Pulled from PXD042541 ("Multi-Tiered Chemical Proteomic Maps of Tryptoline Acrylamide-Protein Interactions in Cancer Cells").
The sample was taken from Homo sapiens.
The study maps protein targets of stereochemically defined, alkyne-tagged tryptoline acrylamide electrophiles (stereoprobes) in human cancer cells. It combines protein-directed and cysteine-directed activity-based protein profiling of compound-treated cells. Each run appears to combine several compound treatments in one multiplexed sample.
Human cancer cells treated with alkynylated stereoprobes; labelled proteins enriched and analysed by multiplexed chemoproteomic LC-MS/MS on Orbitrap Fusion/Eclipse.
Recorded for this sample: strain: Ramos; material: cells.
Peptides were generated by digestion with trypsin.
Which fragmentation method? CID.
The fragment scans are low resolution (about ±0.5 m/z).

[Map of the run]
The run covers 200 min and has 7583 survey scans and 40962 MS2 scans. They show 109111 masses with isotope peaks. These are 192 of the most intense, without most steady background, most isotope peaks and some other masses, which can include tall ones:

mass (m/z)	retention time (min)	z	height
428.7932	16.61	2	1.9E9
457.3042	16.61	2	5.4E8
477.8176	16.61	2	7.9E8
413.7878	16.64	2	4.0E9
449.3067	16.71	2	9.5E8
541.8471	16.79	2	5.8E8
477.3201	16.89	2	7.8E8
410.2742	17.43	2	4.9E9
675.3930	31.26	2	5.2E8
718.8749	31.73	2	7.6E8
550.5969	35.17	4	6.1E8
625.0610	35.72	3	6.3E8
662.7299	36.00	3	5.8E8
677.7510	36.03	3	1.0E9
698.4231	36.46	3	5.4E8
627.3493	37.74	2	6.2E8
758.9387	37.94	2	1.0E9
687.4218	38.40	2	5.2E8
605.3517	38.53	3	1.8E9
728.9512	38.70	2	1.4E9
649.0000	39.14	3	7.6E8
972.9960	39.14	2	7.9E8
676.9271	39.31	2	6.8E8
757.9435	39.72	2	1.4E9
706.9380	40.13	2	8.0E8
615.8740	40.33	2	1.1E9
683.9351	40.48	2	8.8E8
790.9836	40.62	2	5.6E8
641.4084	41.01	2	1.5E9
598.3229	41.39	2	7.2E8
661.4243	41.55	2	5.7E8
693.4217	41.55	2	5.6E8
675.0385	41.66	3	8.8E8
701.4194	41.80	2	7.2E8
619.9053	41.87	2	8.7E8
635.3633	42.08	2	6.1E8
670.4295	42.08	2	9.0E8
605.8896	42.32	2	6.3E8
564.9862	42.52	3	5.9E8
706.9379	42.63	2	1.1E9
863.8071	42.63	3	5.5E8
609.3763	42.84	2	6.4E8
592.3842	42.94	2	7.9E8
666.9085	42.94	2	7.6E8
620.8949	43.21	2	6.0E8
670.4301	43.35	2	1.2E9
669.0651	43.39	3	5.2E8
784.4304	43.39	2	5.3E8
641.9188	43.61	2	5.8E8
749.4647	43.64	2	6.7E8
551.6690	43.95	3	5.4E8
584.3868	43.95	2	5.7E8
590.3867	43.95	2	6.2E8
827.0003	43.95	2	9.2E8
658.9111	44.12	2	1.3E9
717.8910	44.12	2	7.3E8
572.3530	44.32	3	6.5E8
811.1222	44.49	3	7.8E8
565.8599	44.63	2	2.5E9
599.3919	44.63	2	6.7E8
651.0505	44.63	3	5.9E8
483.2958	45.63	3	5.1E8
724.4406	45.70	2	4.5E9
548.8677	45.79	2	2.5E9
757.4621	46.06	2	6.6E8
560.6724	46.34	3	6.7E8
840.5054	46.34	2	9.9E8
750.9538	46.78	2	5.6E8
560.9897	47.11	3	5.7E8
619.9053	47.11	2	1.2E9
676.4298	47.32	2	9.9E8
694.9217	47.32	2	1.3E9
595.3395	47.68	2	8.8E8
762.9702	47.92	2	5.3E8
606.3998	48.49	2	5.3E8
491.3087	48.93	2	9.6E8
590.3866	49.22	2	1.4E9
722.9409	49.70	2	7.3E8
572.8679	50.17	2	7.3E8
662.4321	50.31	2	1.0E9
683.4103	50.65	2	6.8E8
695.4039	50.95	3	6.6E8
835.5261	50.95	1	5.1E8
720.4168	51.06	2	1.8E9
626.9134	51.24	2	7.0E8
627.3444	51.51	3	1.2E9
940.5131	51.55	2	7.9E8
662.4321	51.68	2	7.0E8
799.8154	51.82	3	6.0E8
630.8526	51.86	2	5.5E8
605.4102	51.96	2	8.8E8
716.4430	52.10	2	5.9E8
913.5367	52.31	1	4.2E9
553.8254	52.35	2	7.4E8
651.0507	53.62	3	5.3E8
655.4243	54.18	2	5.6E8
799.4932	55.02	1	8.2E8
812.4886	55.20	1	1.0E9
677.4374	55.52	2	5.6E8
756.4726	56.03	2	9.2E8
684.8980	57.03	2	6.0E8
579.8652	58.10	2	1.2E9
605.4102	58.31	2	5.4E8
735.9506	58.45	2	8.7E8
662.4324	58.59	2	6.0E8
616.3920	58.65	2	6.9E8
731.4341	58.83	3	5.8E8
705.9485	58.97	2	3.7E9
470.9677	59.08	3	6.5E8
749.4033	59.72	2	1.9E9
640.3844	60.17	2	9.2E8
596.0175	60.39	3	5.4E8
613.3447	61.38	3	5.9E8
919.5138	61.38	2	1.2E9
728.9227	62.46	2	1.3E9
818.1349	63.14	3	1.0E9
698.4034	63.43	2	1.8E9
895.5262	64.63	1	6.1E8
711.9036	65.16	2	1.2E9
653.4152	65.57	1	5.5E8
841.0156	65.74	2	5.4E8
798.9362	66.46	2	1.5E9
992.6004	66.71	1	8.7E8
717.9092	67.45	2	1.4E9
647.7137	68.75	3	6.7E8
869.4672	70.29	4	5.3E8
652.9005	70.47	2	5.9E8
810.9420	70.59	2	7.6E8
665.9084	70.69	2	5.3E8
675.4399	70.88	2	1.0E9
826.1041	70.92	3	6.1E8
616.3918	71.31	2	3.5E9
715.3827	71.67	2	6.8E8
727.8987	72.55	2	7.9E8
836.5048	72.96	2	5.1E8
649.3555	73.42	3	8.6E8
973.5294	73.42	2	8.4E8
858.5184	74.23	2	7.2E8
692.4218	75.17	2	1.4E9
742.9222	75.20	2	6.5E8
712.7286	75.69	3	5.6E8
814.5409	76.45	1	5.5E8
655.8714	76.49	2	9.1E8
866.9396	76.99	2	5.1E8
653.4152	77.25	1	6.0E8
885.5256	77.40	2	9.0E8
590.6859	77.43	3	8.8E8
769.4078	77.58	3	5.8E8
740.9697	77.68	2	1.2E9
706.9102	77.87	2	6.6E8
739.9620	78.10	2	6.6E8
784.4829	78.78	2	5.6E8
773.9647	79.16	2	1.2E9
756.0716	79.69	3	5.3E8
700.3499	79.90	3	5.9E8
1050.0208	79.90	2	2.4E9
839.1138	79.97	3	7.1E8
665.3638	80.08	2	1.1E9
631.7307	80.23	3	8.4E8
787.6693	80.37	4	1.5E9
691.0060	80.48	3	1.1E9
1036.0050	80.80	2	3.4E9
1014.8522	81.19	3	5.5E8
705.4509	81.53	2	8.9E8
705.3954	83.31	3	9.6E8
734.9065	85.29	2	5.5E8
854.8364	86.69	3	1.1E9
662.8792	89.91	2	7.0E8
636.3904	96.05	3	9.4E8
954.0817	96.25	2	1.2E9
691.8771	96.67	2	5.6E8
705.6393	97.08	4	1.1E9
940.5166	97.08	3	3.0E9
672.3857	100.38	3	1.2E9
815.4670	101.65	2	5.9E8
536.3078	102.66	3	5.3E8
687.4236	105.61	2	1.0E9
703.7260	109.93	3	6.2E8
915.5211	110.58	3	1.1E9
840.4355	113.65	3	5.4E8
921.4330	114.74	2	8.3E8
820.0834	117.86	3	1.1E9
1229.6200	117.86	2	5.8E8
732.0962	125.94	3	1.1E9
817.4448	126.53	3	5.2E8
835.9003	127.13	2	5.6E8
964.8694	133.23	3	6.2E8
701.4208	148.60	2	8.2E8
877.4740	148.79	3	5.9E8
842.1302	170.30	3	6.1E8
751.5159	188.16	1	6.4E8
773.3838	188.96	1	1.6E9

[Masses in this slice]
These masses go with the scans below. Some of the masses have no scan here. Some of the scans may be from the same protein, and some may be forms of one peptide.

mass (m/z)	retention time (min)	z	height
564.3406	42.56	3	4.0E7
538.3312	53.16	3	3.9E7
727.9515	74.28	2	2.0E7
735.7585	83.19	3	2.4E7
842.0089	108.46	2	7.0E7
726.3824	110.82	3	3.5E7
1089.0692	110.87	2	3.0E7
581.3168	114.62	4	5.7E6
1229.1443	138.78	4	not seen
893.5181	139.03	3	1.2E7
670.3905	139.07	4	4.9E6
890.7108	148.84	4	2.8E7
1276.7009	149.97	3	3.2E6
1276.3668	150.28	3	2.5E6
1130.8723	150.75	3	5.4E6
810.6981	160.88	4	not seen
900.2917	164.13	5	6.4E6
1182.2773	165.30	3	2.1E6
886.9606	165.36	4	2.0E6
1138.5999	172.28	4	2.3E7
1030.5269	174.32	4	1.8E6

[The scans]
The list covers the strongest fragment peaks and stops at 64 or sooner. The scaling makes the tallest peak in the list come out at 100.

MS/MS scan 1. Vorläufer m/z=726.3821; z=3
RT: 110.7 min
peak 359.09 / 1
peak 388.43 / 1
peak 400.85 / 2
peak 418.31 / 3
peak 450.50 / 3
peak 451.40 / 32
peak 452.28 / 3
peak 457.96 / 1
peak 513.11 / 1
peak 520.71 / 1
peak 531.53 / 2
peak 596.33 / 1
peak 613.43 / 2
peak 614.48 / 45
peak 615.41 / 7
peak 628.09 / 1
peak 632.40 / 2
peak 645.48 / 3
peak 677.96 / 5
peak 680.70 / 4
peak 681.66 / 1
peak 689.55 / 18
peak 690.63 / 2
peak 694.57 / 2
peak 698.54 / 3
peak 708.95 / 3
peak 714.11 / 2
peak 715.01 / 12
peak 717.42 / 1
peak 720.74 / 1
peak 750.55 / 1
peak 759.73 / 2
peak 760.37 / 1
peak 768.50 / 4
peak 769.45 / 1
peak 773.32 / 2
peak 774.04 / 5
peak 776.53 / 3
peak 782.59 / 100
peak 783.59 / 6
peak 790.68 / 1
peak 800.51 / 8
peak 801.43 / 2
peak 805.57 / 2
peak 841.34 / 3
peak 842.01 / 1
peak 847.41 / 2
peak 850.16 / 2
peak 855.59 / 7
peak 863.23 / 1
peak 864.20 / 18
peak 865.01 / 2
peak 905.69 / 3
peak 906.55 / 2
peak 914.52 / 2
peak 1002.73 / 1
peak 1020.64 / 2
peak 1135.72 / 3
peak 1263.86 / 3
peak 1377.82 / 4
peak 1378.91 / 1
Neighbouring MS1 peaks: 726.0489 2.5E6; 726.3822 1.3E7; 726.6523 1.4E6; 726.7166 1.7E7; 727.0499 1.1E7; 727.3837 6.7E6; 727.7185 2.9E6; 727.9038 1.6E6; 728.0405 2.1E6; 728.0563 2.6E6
Candidate: [TMTpro]-ILNMEDDQNWYK[TMTpro], probability 99%
Protein: GRB2-related adapter protein (GRAP, Q13588) (or a close relative)
Assigned peaks: b1+ (418.31), y1+ (451.40), y1+ isotope (452.28), y2+ (614.48), y2+ isotope (615.41), b3+ (645.48), b9++ (689.55), b4+ (776.53), b10++ (782.59), y3+ (800.51), y3+ isotope (801.43), b11++ (864.20), b5+ (905.69), b5+ isotope (906.55), y4+ (914.52), b6+ (1020.64), b7+ (1135.72), b9+ (1377.82), b9+ isotope (1378.91)

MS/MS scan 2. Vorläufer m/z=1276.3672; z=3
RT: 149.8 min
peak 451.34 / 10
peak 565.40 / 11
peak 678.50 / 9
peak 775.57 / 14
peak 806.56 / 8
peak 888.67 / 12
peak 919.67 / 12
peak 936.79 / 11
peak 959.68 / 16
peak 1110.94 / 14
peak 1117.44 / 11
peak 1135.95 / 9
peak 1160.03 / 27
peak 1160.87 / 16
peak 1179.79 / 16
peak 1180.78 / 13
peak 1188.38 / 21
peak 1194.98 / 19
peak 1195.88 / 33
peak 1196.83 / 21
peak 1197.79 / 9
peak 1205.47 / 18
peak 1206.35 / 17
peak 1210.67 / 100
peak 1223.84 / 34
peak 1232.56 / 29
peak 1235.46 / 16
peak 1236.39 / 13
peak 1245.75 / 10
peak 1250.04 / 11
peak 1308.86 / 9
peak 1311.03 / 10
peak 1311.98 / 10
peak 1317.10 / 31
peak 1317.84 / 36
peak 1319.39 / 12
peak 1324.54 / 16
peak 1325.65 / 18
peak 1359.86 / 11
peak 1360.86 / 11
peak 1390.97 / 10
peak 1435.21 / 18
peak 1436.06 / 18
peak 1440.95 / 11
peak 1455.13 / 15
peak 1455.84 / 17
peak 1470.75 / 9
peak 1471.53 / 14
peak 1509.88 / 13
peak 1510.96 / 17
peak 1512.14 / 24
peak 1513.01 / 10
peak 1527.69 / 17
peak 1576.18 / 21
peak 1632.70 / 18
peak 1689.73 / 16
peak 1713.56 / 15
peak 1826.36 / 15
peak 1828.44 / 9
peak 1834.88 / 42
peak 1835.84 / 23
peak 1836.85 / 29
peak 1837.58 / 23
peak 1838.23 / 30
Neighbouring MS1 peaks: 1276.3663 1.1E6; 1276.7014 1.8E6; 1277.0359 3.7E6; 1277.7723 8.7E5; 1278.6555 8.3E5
Candidate: [TMTpro]-VNQELAGYTGGDVSFIK[TMTpro]EDFELQLNK[TMTpro], probability 99%
Protein: Sorting and assembly machinery component 50 homolog (SAMM50, Q9Y512)
Assigned peaks: y1+ (451.34), y2+ (565.40), y3+ (678.50), b4+ (775.57), y4+ (806.56), b5+ (888.67), y5+ (919.67), y10++ (936.79), b6+ (959.68), y14++ (1160.03), b8+ (1179.79), b8+ isotope (1180.78), b17++ (1194.98), y7+ (1195.88), y7+ isotope (1196.83), y16++ (1245.75), b19++ (1317.10), y20++ (1435.21), b21++ (1455.13), y21++ (1470.75), b12+ (1509.88)

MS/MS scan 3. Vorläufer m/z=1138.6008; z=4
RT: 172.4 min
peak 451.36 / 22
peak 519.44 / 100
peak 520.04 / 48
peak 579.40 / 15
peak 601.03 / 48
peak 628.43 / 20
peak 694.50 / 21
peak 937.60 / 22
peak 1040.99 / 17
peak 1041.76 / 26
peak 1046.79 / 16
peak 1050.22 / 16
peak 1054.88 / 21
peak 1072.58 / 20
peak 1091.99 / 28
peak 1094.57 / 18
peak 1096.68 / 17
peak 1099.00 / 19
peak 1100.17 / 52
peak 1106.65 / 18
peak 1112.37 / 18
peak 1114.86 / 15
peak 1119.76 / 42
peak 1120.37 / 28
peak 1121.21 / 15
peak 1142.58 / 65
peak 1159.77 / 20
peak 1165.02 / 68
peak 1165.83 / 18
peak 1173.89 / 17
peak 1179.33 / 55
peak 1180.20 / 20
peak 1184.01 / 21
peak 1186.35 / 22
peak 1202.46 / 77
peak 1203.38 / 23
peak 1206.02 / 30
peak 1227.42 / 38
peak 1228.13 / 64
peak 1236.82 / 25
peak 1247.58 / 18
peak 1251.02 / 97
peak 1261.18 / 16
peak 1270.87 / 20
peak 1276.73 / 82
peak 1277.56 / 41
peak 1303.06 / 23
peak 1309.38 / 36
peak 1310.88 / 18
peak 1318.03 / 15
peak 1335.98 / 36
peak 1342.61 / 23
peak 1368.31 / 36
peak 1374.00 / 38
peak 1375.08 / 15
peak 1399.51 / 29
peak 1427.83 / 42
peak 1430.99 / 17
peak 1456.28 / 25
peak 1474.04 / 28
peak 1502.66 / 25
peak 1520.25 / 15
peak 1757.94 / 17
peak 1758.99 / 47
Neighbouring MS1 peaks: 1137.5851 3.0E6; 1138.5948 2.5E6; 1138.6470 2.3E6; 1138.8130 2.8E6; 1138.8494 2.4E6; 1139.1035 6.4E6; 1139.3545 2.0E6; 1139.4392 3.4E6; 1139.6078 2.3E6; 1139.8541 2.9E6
Candidate: NPFGLVPVLENSQGQLIYESAITC[Carbamidomethyl]EYLDEAYPGK[TMTpro]K[TMTpro], probability 90%
Protein: Glutathione S-transferase omega-1 (GSTO1, P78417)
Assigned peaks: y1+ (451.36), y4++ (519.44), y5++ (601.03), b6+ (628.43), b9+ (937.60), y12++ or b19-H2O++ (1040.99), b19++ (1050.22), y26+++ (1206.02), b23-H2O++ or y16++ (1227.42), y28+++ (1276.73), b31++ (1757.94)

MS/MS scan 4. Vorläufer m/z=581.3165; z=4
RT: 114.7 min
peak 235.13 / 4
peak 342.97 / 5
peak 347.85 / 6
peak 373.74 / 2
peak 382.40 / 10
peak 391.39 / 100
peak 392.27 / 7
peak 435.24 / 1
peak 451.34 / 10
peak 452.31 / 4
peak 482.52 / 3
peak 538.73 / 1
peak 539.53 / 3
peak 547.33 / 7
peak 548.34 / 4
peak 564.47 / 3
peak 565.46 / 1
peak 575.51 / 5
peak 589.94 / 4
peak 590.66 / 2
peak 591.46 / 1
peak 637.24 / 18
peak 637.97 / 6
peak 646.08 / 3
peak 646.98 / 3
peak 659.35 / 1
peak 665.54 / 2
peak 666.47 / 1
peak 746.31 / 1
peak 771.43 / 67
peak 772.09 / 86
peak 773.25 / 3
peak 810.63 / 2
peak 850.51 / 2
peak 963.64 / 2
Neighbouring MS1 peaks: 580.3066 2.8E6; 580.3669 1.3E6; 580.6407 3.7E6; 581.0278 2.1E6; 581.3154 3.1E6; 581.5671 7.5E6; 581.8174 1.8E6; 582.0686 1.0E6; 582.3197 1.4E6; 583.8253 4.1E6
Candidate: [TMTpro]-GDIIEVLERPDPHWWR, probability 99%
Protein: GRB2-related adapter protein (GRAP, Q13588)
Assigned peaks: y5-H2O++ (382.40), y5++ (391.39), y3+ (547.33), y8++ (575.51), b11++ (771.43), y12++ (810.63)

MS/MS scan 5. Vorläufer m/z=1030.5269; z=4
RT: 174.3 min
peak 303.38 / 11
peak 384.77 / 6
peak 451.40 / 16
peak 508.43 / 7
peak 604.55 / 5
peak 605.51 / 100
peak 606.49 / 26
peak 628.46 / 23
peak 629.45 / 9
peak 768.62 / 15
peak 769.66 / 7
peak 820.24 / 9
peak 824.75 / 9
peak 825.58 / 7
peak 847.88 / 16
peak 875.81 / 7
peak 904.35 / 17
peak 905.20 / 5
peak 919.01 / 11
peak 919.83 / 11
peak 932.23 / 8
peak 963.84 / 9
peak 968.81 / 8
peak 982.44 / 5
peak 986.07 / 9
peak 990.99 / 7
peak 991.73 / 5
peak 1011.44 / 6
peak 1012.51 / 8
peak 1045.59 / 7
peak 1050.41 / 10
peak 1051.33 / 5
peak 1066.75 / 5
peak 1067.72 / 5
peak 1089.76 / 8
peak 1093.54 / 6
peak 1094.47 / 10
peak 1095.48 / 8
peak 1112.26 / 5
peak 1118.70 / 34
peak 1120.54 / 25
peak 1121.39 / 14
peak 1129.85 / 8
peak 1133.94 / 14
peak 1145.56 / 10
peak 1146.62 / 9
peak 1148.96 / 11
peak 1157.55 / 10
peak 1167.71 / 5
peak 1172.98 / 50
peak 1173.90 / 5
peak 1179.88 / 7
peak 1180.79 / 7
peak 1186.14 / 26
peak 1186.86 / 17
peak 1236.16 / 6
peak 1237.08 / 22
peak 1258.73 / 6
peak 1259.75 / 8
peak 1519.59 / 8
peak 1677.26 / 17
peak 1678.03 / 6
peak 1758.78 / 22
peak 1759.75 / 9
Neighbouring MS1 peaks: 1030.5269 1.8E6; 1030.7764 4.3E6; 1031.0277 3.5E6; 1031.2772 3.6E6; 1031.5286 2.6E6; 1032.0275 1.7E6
Against scan 3, the neutral mass is about 432.30 Da lighter. Shared peaks include scan 3's b6+, b19++ and y1+. Moved by the same mass, divided by the ion's charge: scan 3's y4++ to 303.38 (y3++ here), y5++ to 384.77 (y4++ here).
Candidate: NPFGLVPVLENSQGQLIYESAITC[Carbamidomethyl]EYLDEAYPGK[TMTpro], probability 90%
Protein: Glutathione S-transferase omega-1 (GSTO1, P78417)
Assigned peaks: y3++ (303.38), y4++ (384.77), y1+ (451.40), y2+ (508.43), y3+ (605.51), y3+ isotope (606.49), b6+ (628.46), b6+ isotope (629.45), y4+ (768.62), y4+ isotope (769.66), y12++ (875.81), b17++ (904.35), y13++ (932.23), y6+ (968.81), b19++ (1050.41), b10+ (1066.75), b20++ (1093.54), y17++ (1157.55), b23++ (1236.16)

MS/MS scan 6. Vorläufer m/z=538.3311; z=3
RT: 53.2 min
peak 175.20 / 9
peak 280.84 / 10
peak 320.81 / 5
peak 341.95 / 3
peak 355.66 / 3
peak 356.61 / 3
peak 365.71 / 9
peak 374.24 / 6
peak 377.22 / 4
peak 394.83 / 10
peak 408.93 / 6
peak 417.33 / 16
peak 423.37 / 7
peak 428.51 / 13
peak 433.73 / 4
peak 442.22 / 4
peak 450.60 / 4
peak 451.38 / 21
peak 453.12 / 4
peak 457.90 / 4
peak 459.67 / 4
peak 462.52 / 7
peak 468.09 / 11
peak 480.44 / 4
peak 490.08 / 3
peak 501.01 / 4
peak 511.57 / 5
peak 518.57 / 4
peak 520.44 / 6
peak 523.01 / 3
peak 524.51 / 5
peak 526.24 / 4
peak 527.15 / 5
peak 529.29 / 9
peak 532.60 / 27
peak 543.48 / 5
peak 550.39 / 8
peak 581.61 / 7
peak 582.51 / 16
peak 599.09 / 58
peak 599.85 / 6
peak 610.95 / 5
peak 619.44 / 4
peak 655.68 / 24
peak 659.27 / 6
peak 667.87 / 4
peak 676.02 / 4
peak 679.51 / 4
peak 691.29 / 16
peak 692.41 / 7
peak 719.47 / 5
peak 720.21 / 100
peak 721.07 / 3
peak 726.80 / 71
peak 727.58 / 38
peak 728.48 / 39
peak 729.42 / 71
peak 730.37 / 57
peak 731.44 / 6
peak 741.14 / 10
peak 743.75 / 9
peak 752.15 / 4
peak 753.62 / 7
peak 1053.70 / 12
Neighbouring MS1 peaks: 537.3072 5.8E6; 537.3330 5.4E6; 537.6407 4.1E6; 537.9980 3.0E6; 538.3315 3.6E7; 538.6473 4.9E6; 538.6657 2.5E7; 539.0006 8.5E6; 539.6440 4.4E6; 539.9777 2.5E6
Candidate: [TMTpro]-VRPLLPSELER, probability 85%
Protein: Kinesin-like protein KIF20A (KIF20A, O95235)
Assigned peaks: y1+ (175.20), b2++ (280.84), y6++ (365.71), y3+ (417.33), y4-NH3+ (529.29), b2-NH3+ (543.48), b8++ (599.09), b9++ (655.68), b10++ (720.21), b4-NH3+ (753.62), y9+ (1053.70)

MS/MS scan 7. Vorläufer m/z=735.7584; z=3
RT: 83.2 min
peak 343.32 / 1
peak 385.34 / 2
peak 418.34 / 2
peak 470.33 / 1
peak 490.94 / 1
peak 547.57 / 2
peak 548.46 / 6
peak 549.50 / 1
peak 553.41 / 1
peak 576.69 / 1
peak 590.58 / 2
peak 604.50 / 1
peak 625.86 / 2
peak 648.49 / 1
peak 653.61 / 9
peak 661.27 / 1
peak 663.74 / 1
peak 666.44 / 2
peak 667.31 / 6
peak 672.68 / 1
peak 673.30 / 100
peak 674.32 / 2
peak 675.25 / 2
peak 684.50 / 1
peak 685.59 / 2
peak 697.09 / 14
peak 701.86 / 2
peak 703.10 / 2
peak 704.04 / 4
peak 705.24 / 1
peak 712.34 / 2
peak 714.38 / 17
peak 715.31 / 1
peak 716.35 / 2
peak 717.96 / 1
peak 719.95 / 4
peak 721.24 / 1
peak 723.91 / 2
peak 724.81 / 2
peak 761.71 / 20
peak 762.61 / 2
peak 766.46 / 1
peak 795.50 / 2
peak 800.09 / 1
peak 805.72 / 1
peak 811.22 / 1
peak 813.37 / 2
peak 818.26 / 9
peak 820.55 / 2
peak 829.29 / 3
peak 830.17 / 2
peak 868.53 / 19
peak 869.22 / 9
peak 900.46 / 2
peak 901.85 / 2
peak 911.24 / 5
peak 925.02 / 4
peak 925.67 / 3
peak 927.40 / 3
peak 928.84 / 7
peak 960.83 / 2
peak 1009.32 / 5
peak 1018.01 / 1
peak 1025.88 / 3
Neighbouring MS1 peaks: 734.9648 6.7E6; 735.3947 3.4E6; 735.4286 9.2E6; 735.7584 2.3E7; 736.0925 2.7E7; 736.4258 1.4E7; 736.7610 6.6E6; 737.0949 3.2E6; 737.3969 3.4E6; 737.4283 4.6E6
Candidate: STPAITLESPDIK[TMTpro]YPLR, probability 99%
Protein: NADH-cytochrome b5 reductase 3 (CYB5R3, P00387)
Assigned peaks: y3+ (385.34), y8++ (653.61), b7-H2O+ (666.44), y15+++ (673.30), y9++ (697.09), y10++ (761.71), b8-H2O+ (795.50), b8+ (813.37), y11++ (818.26), y12++ (868.53), b9+ (900.46), b14++ (911.24), y13++ (925.02), y14++ (960.83), y15++ (1009.32)

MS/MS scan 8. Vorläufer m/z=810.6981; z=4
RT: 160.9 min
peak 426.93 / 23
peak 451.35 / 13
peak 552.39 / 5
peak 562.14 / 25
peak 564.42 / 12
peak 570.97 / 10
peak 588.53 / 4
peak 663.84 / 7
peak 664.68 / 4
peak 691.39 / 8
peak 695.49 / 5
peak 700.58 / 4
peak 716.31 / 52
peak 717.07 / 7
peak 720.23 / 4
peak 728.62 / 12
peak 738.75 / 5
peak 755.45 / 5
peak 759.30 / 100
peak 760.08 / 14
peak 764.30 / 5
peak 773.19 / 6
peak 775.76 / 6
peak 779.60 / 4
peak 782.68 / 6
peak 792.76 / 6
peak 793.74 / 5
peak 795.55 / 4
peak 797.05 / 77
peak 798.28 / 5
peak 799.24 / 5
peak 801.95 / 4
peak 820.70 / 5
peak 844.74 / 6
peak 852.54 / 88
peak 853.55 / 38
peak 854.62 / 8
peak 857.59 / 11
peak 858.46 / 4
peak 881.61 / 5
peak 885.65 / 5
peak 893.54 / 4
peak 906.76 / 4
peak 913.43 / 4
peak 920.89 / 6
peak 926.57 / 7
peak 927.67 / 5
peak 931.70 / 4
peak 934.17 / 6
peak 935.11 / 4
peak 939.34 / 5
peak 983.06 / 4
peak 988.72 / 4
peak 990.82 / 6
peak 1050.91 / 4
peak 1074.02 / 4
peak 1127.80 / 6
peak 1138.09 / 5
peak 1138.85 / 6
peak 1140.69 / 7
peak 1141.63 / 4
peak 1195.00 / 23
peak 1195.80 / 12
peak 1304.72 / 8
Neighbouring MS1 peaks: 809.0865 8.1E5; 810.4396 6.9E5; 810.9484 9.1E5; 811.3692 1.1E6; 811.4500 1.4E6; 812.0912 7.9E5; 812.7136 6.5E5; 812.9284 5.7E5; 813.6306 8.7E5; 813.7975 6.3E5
Candidate: [TMTpro]-YVVEMTIWEEEK[TMTpro]ELPPELQIR, probability 99%
Protein: E3 ubiquitin-protein ligase UBR1 (UBR1, Q8IWV7)
Assigned peaks: y7++ (426.93), b7++ (570.97), b9++ (728.62), y6+ (755.45), b4+ (795.55), y7+ (852.54), y7+ isotope (853.55), b11++ (857.59), b5+ (926.57), b5+ isotope (927.67), b7+ (1140.69), b7+ isotope (1141.63), b14++ (1195.00)

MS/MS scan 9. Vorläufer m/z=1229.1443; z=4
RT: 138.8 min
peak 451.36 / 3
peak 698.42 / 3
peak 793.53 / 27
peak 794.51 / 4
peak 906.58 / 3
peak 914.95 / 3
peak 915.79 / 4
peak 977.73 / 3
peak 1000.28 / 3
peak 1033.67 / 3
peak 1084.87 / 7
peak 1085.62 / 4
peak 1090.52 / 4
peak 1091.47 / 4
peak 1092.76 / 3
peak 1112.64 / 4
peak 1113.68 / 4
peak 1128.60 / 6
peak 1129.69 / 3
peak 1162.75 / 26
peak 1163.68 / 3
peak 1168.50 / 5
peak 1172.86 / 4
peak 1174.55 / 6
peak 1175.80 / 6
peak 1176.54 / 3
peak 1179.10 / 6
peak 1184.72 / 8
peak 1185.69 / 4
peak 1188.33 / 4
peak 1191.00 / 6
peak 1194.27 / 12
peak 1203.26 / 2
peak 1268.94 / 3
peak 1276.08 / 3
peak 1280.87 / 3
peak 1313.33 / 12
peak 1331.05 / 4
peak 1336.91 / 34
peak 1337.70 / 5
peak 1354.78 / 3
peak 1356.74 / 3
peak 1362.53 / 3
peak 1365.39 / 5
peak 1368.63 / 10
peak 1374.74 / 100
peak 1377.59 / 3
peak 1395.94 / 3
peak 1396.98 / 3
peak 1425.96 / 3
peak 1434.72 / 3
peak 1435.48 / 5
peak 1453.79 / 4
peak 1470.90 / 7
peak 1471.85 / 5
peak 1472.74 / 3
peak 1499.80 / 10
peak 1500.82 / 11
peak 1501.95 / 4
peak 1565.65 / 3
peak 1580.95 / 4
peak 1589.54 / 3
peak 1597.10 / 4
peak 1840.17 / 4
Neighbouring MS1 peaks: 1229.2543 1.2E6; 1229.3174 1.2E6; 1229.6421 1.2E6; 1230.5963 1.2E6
Candidate: [TMTpro]-FHINWEDNTEK[TMTpro]LEDAESSNPNLQSLLSTDALPSASK[TMTpro], probability 90%
Protein: Histone chaperone ASF1A (ASF1A, Q9Y294)
Assigned peaks: y1+ (451.36), y5+ (793.53), y5+ isotope (794.51), y6+ (906.58), y7+ (977.73), y8+ (1092.76), y10+ (1280.87), b29+++ (1313.33), b30+++ (1336.91), b18-H2O++ or b31-H2O+++ (1368.63), b31+++ (1374.74), b18++ (1377.59), b19++ (1434.72)

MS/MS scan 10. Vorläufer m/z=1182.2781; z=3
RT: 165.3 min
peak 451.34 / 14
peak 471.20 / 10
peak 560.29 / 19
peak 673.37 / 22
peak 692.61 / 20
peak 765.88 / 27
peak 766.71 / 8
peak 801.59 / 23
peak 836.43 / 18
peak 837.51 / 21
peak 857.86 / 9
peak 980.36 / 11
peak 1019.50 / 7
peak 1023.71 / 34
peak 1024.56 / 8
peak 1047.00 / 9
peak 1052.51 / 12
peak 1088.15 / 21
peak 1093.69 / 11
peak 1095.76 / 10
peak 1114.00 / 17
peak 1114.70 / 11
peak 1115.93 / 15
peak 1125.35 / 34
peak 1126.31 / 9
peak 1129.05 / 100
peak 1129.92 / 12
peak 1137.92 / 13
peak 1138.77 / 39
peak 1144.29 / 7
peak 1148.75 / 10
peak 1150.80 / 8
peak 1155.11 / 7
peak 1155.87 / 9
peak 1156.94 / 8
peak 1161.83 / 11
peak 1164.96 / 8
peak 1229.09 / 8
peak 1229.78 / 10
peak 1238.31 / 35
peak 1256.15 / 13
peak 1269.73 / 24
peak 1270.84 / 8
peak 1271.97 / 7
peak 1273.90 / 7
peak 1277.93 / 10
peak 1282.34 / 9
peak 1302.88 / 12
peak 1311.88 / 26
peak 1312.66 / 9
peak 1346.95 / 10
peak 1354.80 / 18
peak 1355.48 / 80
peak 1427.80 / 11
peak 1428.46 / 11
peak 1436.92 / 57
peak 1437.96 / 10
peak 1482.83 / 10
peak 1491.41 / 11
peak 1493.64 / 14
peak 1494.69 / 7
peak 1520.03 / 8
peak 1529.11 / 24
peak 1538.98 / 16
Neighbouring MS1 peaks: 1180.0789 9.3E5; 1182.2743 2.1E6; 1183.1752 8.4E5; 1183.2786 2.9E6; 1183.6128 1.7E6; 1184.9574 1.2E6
Candidate: [Acetyl]-MESVALYSFQATESDELAFNK[TMTpro]GDTLK[TMTpro], probability 99%
Protein: GRB2-related adapter protein (GRAP, Q13588) (or a close relative)
Assigned peaks: y1+ (451.34), b4-H2O+ (471.20), b5+ (560.29), b6+ (673.37), y7++ (692.61), y9++ (801.59), b7+ (836.43), y5+ (837.51), y12++ (980.36), y22+++ (1019.50), y13++ (1023.71), b9-H2O+ (1052.51), y14++ (1088.15), y15++ or b20++ (1138.77), y17++ (1238.31), y6+ or b11+ (1269.73), y18-H2O++ (1302.88), y18++ (1311.88), b21++ (1354.80), y19++ (1355.48), y20-H2O++ (1427.80), y20++ (1436.92), b24++ (1491.41), y21++ (1493.64), y22-H2O++ (1520.03), y22++ (1529.11), b25-H2O++ (1538.98)

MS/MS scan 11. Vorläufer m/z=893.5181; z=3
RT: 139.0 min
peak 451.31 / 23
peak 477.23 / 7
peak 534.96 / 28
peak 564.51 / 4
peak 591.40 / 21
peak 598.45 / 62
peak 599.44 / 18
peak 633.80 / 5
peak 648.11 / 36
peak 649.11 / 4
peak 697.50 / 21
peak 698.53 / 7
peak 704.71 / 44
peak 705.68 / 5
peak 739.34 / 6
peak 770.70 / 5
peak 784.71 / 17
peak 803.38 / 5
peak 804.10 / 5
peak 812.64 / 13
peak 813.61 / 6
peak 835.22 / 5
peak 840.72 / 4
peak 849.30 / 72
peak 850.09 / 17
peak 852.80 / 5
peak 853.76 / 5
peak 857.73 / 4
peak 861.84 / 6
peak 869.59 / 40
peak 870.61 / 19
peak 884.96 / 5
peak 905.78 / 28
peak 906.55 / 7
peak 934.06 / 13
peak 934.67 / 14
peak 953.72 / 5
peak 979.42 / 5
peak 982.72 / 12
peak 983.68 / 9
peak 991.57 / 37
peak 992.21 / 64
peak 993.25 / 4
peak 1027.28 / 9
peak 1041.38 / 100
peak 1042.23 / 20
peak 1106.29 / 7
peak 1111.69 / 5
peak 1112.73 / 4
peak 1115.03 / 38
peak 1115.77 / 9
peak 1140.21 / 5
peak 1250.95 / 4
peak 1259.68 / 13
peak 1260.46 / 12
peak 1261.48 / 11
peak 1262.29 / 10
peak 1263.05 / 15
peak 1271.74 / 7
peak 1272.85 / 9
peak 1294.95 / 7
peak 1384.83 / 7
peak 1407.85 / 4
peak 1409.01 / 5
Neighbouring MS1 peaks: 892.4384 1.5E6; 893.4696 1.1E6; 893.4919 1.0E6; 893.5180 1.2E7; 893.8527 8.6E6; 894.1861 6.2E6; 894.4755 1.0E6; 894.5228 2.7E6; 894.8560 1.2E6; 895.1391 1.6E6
Candidate: [TMTpro]-TK[TMTpro]DDIIIC[Carbamidomethyl]EIGDVFK[TMTpro], probability 99%
Protein: Sorting and assembly machinery component 50 homolog (SAMM50, Q9Y512)
Assigned peaks: y1+ (451.31), b4++ (534.96), b5++ (591.40), y2+ (598.45), y2+ isotope (599.44), b6++ (648.11), y3+ (697.50), y3+ isotope (698.53), b7++ (704.71), b8++ (784.71), y4+ (812.64), y4+ isotope (813.61), b9++ (849.30), y5+ (869.59), y5+ isotope (870.61), b10++ (905.78), b11++ (934.06), b3+ (953.72), y6+ (982.72), y6+ isotope (983.68), b12++ (991.57), b13++ (1041.38), y7+ (1111.69), y7+ isotope (1112.73), b14++ (1115.03), y8+ (1271.74), b6+ (1294.95), y9+ (1384.83), b7+ (1407.85)

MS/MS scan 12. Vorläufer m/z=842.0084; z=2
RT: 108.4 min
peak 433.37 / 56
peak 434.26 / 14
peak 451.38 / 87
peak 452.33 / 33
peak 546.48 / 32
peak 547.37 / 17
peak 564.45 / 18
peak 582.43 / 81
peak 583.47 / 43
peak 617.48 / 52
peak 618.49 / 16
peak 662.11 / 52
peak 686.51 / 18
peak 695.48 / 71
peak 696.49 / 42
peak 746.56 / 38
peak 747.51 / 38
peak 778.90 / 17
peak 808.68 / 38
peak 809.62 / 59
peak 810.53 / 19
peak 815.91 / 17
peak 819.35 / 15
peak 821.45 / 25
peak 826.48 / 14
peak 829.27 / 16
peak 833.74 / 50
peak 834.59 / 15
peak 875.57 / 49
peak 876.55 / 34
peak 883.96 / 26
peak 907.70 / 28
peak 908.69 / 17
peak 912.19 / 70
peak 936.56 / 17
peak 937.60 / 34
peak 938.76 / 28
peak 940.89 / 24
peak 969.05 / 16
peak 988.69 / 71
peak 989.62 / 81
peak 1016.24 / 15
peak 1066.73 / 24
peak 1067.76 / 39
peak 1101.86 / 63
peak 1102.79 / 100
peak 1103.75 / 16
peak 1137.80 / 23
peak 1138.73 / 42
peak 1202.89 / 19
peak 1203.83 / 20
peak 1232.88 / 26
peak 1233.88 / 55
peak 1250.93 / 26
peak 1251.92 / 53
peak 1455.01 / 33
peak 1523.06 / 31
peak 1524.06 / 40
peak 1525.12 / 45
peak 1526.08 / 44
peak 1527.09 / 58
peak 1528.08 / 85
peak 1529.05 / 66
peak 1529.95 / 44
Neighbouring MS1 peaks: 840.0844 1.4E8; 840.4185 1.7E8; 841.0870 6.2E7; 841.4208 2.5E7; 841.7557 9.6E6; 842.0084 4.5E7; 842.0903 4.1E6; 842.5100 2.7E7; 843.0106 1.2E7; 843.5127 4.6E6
Candidate: [TMTpro]-QLAEEILMK[TMTpro], probability 99%
Protein: GRB2-related adapter protein (GRAP, Q13588) (or a close relative)
Assigned peaks: b1+ (433.37), b1+ isotope (434.26), y1+ (451.38), y1+ isotope (452.33), b2+ (546.48), y2-H2O+ (564.45), y2+ (582.43), b3+ (617.48), b3+ isotope (618.49), y3+ (695.48), y3+ isotope (696.49), b4+ (746.56), y4+ (808.68), b5+ (875.57), b5+ isotope (876.55), y5+ (937.60), b6+ (988.69), y6+ (1066.73), b7+ (1101.86), y7+ (1137.80), b8+ or y8-H2O+ (1232.88), y8+ (1250.93)

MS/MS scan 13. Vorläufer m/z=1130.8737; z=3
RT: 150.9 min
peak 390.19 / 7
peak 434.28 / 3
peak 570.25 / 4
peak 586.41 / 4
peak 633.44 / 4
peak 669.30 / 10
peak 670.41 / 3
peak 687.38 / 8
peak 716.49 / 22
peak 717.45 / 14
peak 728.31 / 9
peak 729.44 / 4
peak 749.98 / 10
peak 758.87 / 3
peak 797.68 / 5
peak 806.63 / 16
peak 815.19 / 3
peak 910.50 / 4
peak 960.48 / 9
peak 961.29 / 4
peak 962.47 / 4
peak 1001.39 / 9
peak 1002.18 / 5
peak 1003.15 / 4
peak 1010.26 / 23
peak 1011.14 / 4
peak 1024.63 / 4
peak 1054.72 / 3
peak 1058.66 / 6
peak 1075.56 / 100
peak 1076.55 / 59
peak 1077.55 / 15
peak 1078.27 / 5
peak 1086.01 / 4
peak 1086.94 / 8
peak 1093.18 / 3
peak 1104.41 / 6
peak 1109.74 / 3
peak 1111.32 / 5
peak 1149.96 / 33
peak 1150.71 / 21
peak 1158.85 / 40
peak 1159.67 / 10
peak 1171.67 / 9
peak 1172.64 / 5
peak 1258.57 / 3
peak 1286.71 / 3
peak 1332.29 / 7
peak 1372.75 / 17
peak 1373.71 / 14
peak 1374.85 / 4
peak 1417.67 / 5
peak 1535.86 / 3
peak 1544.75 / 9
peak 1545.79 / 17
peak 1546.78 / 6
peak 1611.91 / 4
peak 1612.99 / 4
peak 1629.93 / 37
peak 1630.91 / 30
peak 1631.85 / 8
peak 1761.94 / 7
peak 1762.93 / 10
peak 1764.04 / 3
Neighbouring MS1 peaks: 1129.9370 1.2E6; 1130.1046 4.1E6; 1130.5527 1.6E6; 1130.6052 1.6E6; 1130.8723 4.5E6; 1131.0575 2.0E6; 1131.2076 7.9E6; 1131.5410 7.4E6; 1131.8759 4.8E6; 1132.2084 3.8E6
Candidate: [TMTpro]-EAQYNNFSGNSLPEYPTVPSYPGSGQWP, probability 90%
Protein: Secretory carrier-associated membrane protein 4 (SCAMP4, Q969E2)
Assigned peaks: b1+ (434.28), b3+ (633.44), y7+ (728.31), y7+ isotope (729.44), b5+ (910.50), y9-H2O+ (960.48), y9-H2O+ isotope (961.29), b15++ (1010.26), b6+ (1024.63), y10+ (1075.56), y10+ isotope (1076.55), b18-H2O++ (1149.96), b18++ (1158.85), b7+ (1171.67), b7+ isotope (1172.64), b21++ (1332.29), y13+ (1372.75), y13+ isotope (1373.71), y14+ (1535.86), b12-H2O+ (1611.91), b12+ (1629.93), b12+ isotope (1630.91), y16+ (1761.94), y16+ isotope (1762.93)

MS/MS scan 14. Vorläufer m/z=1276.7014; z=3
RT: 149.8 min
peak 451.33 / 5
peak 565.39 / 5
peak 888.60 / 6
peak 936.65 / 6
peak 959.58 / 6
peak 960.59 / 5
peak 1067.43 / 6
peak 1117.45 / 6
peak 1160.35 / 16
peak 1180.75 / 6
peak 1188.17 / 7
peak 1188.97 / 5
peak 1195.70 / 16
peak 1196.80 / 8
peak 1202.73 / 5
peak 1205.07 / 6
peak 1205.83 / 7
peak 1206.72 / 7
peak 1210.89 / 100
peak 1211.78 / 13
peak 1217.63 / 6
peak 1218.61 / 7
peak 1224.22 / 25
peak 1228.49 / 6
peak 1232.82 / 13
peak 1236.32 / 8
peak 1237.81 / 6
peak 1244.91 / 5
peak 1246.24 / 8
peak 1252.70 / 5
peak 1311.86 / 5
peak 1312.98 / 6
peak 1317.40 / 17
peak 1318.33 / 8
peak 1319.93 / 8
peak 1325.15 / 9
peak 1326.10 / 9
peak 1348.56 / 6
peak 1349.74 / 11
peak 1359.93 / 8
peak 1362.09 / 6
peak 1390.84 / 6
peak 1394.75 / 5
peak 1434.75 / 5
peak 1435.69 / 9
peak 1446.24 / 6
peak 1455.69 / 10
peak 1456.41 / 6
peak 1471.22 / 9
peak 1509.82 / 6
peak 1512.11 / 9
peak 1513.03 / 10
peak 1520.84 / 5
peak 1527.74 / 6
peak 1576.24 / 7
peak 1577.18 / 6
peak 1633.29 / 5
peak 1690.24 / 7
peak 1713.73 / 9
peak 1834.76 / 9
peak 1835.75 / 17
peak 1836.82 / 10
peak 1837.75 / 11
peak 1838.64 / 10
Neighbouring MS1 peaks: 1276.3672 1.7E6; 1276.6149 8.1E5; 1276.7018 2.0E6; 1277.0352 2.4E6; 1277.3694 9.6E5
Candidate: [TMTpro]-VNQELAGYTGGDVSFIK[TMTpro]EDFELQLNK[TMTpro] as its M+1 isotope, probability 15%; or [TMTpro]-VNQELAGYTGGDVSFIK[TMTpro]EDFELQ[Deamidated]LNK[TMTpro], probability 10%
Protein: Sorting and assembly machinery component 50 homolog (SAMM50, Q9Y512), if the peptide is right
Assigned peaks under the best match: y1+ (451.33), y2+ (565.39), b5+ (888.60), y10++ (936.65), b6+ (959.58), y7+ (1195.70), y7+ isotope (1196.80), a9+ (1252.70), y18++ (1325.15), b11+ (1394.75), y20++ (1434.75), b12+ (1509.82)

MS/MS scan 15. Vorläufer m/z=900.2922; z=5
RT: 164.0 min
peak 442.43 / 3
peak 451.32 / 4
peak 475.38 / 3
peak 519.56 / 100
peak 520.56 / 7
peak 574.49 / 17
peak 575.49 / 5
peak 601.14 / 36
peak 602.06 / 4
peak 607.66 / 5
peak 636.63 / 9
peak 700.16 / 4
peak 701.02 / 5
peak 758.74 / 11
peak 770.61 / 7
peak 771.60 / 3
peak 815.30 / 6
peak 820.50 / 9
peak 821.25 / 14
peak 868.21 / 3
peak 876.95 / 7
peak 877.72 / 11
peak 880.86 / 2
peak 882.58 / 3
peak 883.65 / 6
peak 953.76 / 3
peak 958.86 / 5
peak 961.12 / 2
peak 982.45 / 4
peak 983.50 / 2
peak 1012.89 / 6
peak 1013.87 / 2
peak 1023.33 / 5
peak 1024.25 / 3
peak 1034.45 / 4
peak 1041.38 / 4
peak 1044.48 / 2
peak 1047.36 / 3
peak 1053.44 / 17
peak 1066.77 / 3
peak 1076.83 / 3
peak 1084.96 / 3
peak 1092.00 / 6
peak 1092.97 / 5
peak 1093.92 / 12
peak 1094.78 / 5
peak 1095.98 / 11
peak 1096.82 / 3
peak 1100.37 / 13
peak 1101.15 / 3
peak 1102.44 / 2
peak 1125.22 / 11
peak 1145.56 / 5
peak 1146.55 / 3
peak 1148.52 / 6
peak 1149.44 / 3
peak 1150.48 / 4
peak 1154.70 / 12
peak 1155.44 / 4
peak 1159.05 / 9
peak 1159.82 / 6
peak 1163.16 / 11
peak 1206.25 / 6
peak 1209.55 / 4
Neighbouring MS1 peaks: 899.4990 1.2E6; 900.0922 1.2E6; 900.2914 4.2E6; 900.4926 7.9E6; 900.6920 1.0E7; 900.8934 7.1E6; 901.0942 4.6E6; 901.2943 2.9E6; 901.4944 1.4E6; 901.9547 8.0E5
Relative to scan 3, this peptide measures about 53.95 Da lighter. Shared peaks include that scan's y1+, y4++ and y5++. Shifted by that mass: scan 3's b6+ to 574.49 (b3+ here).
Candidate: [TMTpro]-GLVPVLENSQGQLIYESAITC[Carbamidomethyl]EYLDEAYPGK[TMTpro]K[TMTpro], probability 99%
Protein: Glutathione S-transferase omega-1 (GSTO1, P78417)
Assigned peaks: y1+ (451.32), b2+ (475.38), y4++ (519.56), b3+ (574.49), b3+ isotope (575.49), y5++ (601.14), y6++ (636.63), y8++ (758.74), b5+ (770.61), b5+ isotope (771.60), b13++ (820.50), y23+++ (1095.98), b19++ (1159.05)

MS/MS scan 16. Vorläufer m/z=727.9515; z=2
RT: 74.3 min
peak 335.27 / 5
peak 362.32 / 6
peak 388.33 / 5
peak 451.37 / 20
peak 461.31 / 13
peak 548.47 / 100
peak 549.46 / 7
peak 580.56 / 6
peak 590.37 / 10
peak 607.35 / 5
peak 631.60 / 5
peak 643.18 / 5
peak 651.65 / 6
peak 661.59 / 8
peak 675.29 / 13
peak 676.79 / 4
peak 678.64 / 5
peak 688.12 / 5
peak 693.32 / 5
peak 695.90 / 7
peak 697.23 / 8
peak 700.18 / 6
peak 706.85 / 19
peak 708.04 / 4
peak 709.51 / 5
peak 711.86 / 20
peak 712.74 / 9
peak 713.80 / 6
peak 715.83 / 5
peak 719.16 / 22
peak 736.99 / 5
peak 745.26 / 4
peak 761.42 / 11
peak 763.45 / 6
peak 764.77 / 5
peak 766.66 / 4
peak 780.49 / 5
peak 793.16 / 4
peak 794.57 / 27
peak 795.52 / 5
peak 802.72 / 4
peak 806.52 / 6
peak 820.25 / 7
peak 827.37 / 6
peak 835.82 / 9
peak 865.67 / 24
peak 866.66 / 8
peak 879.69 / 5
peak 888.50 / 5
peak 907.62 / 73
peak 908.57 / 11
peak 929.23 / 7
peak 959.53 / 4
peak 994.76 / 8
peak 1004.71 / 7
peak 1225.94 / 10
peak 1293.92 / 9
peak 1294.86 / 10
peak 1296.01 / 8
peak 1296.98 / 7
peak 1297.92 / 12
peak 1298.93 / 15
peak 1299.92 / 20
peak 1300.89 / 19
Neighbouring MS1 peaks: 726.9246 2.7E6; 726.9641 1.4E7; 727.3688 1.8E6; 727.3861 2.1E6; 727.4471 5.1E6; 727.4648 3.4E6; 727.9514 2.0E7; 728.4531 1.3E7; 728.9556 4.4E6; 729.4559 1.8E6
Candidate: [TMTpro]-GVEGFIPK[TMTpro], probability 98%
Protein: GRB2-related adapter protein (GRAP, Q13588) (or a close relative)
Assigned peaks: b1+ (362.32), y1+ (451.37), b2+ (461.31), y2+ (548.47), y2+ isotope (549.46), b3+ (590.37), y3+ (661.59), precursor-H2O++ (719.16), b5+ (794.57), b5+ isotope (795.52), y5+ (865.67), y5+ isotope (866.66), a6+ (879.69), b6+ (907.62), b6+ isotope (908.57), y6+ (994.76), b7+ (1004.71)

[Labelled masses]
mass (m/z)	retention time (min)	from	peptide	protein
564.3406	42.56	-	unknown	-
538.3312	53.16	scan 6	[TMTpro]-VRPLLPSELER	KIF20A
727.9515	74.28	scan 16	[TMTpro]-GVEGFIPK[TMTpro]	GRAP (or a close relative)
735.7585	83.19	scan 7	STPAITLESPDIK[TMTpro]YPLR	CYB5R3
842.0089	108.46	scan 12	[TMTpro]-QLAEEILMK[TMTpro]	GRAP (or a close relative)
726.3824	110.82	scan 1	[TMTpro]-ILNMEDDQNWYK[TMTpro]	GRAP (or a close relative)
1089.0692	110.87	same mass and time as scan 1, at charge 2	[TMTpro]-ILNMEDDQNWYK[TMTpro]	GRAP (or a close relative)
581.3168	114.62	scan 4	[TMTpro]-GDIIEVLERPDPHWWR	GRAP
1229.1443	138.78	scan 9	[TMTpro]-FHINWEDNTEK[TMTpro]LEDAESSNPNLQSLLSTDALPSASK[TMTpro]	ASF1A
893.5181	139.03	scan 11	[TMTpro]-TK[TMTpro]DDIIIC[Carbamidomethyl]EIGDVFK[TMTpro]	SAMM50
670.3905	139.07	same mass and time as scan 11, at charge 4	[TMTpro]-TK[TMTpro]DDIIIC[Carbamidomethyl]EIGDVFK[TMTpro]	SAMM50
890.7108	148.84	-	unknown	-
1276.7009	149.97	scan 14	[TMTpro]-VNQELAGYTGGDVSFIK[TMTpro]EDFELQLNK[TMTpro] as its M+1 isotope (only a guess)	SAMM50, if the peptide is right
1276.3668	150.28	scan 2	[TMTpro]-VNQELAGYTGGDVSFIK[TMTpro]EDFELQLNK[TMTpro]	SAMM50
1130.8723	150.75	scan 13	[TMTpro]-EAQYNNFSGNSLPEYPTVPSYPGSGQWP	SCAMP4
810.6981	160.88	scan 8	[TMTpro]-YVVEMTIWEEEK[TMTpro]ELPPELQIR	UBR1
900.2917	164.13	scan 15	[TMTpro]-GLVPVLENSQGQLIYESAITC[Carbamidomethyl]EYLDEAYPGK[TMTpro]K[TMTpro]	GSTO1
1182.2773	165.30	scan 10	[Acetyl]-MESVALYSFQATESDELAFNK[TMTpro]GDTLK[TMTpro]	GRAP (or a close relative)
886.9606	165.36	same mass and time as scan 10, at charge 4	[Acetyl]-MESVALYSFQATESDELAFNK[TMTpro]GDTLK[TMTpro]	GRAP (or a close relative)
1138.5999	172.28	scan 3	NPFGLVPVLENSQGQLIYESAITC[Carbamidomethyl]EYLDEAYPGK[TMTpro]K[TMTpro]	GSTO1
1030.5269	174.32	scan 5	NPFGLVPVLENSQGQLIYESAITC[Carbamidomethyl]EYLDEAYPGK[TMTpro]	GSTO1

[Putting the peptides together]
- Scans 1, 4, 10, 12 and 16: 5 peptides of GRB2-related adapter protein (GRAP, Q13588). These scans cover residues 1-38, 43-50, 68-76 and 182-197 of its 217 residues. 4 of the peptides could also come from a close relative.
- Scans 2 and 11: 2 peptides of Sorting and assembly machinery component 50 homolog (SAMM50, Q9Y512). These scans cover residues 58-72 and 281-306 of its 469 residues. Scan 14 may belong here too.
- Scans 3, 5 and 15: 3 peptides of Glutathione S-transferase omega-1 (GSTO1, P78417). These scans cover residues 67-101 of its 241 residues.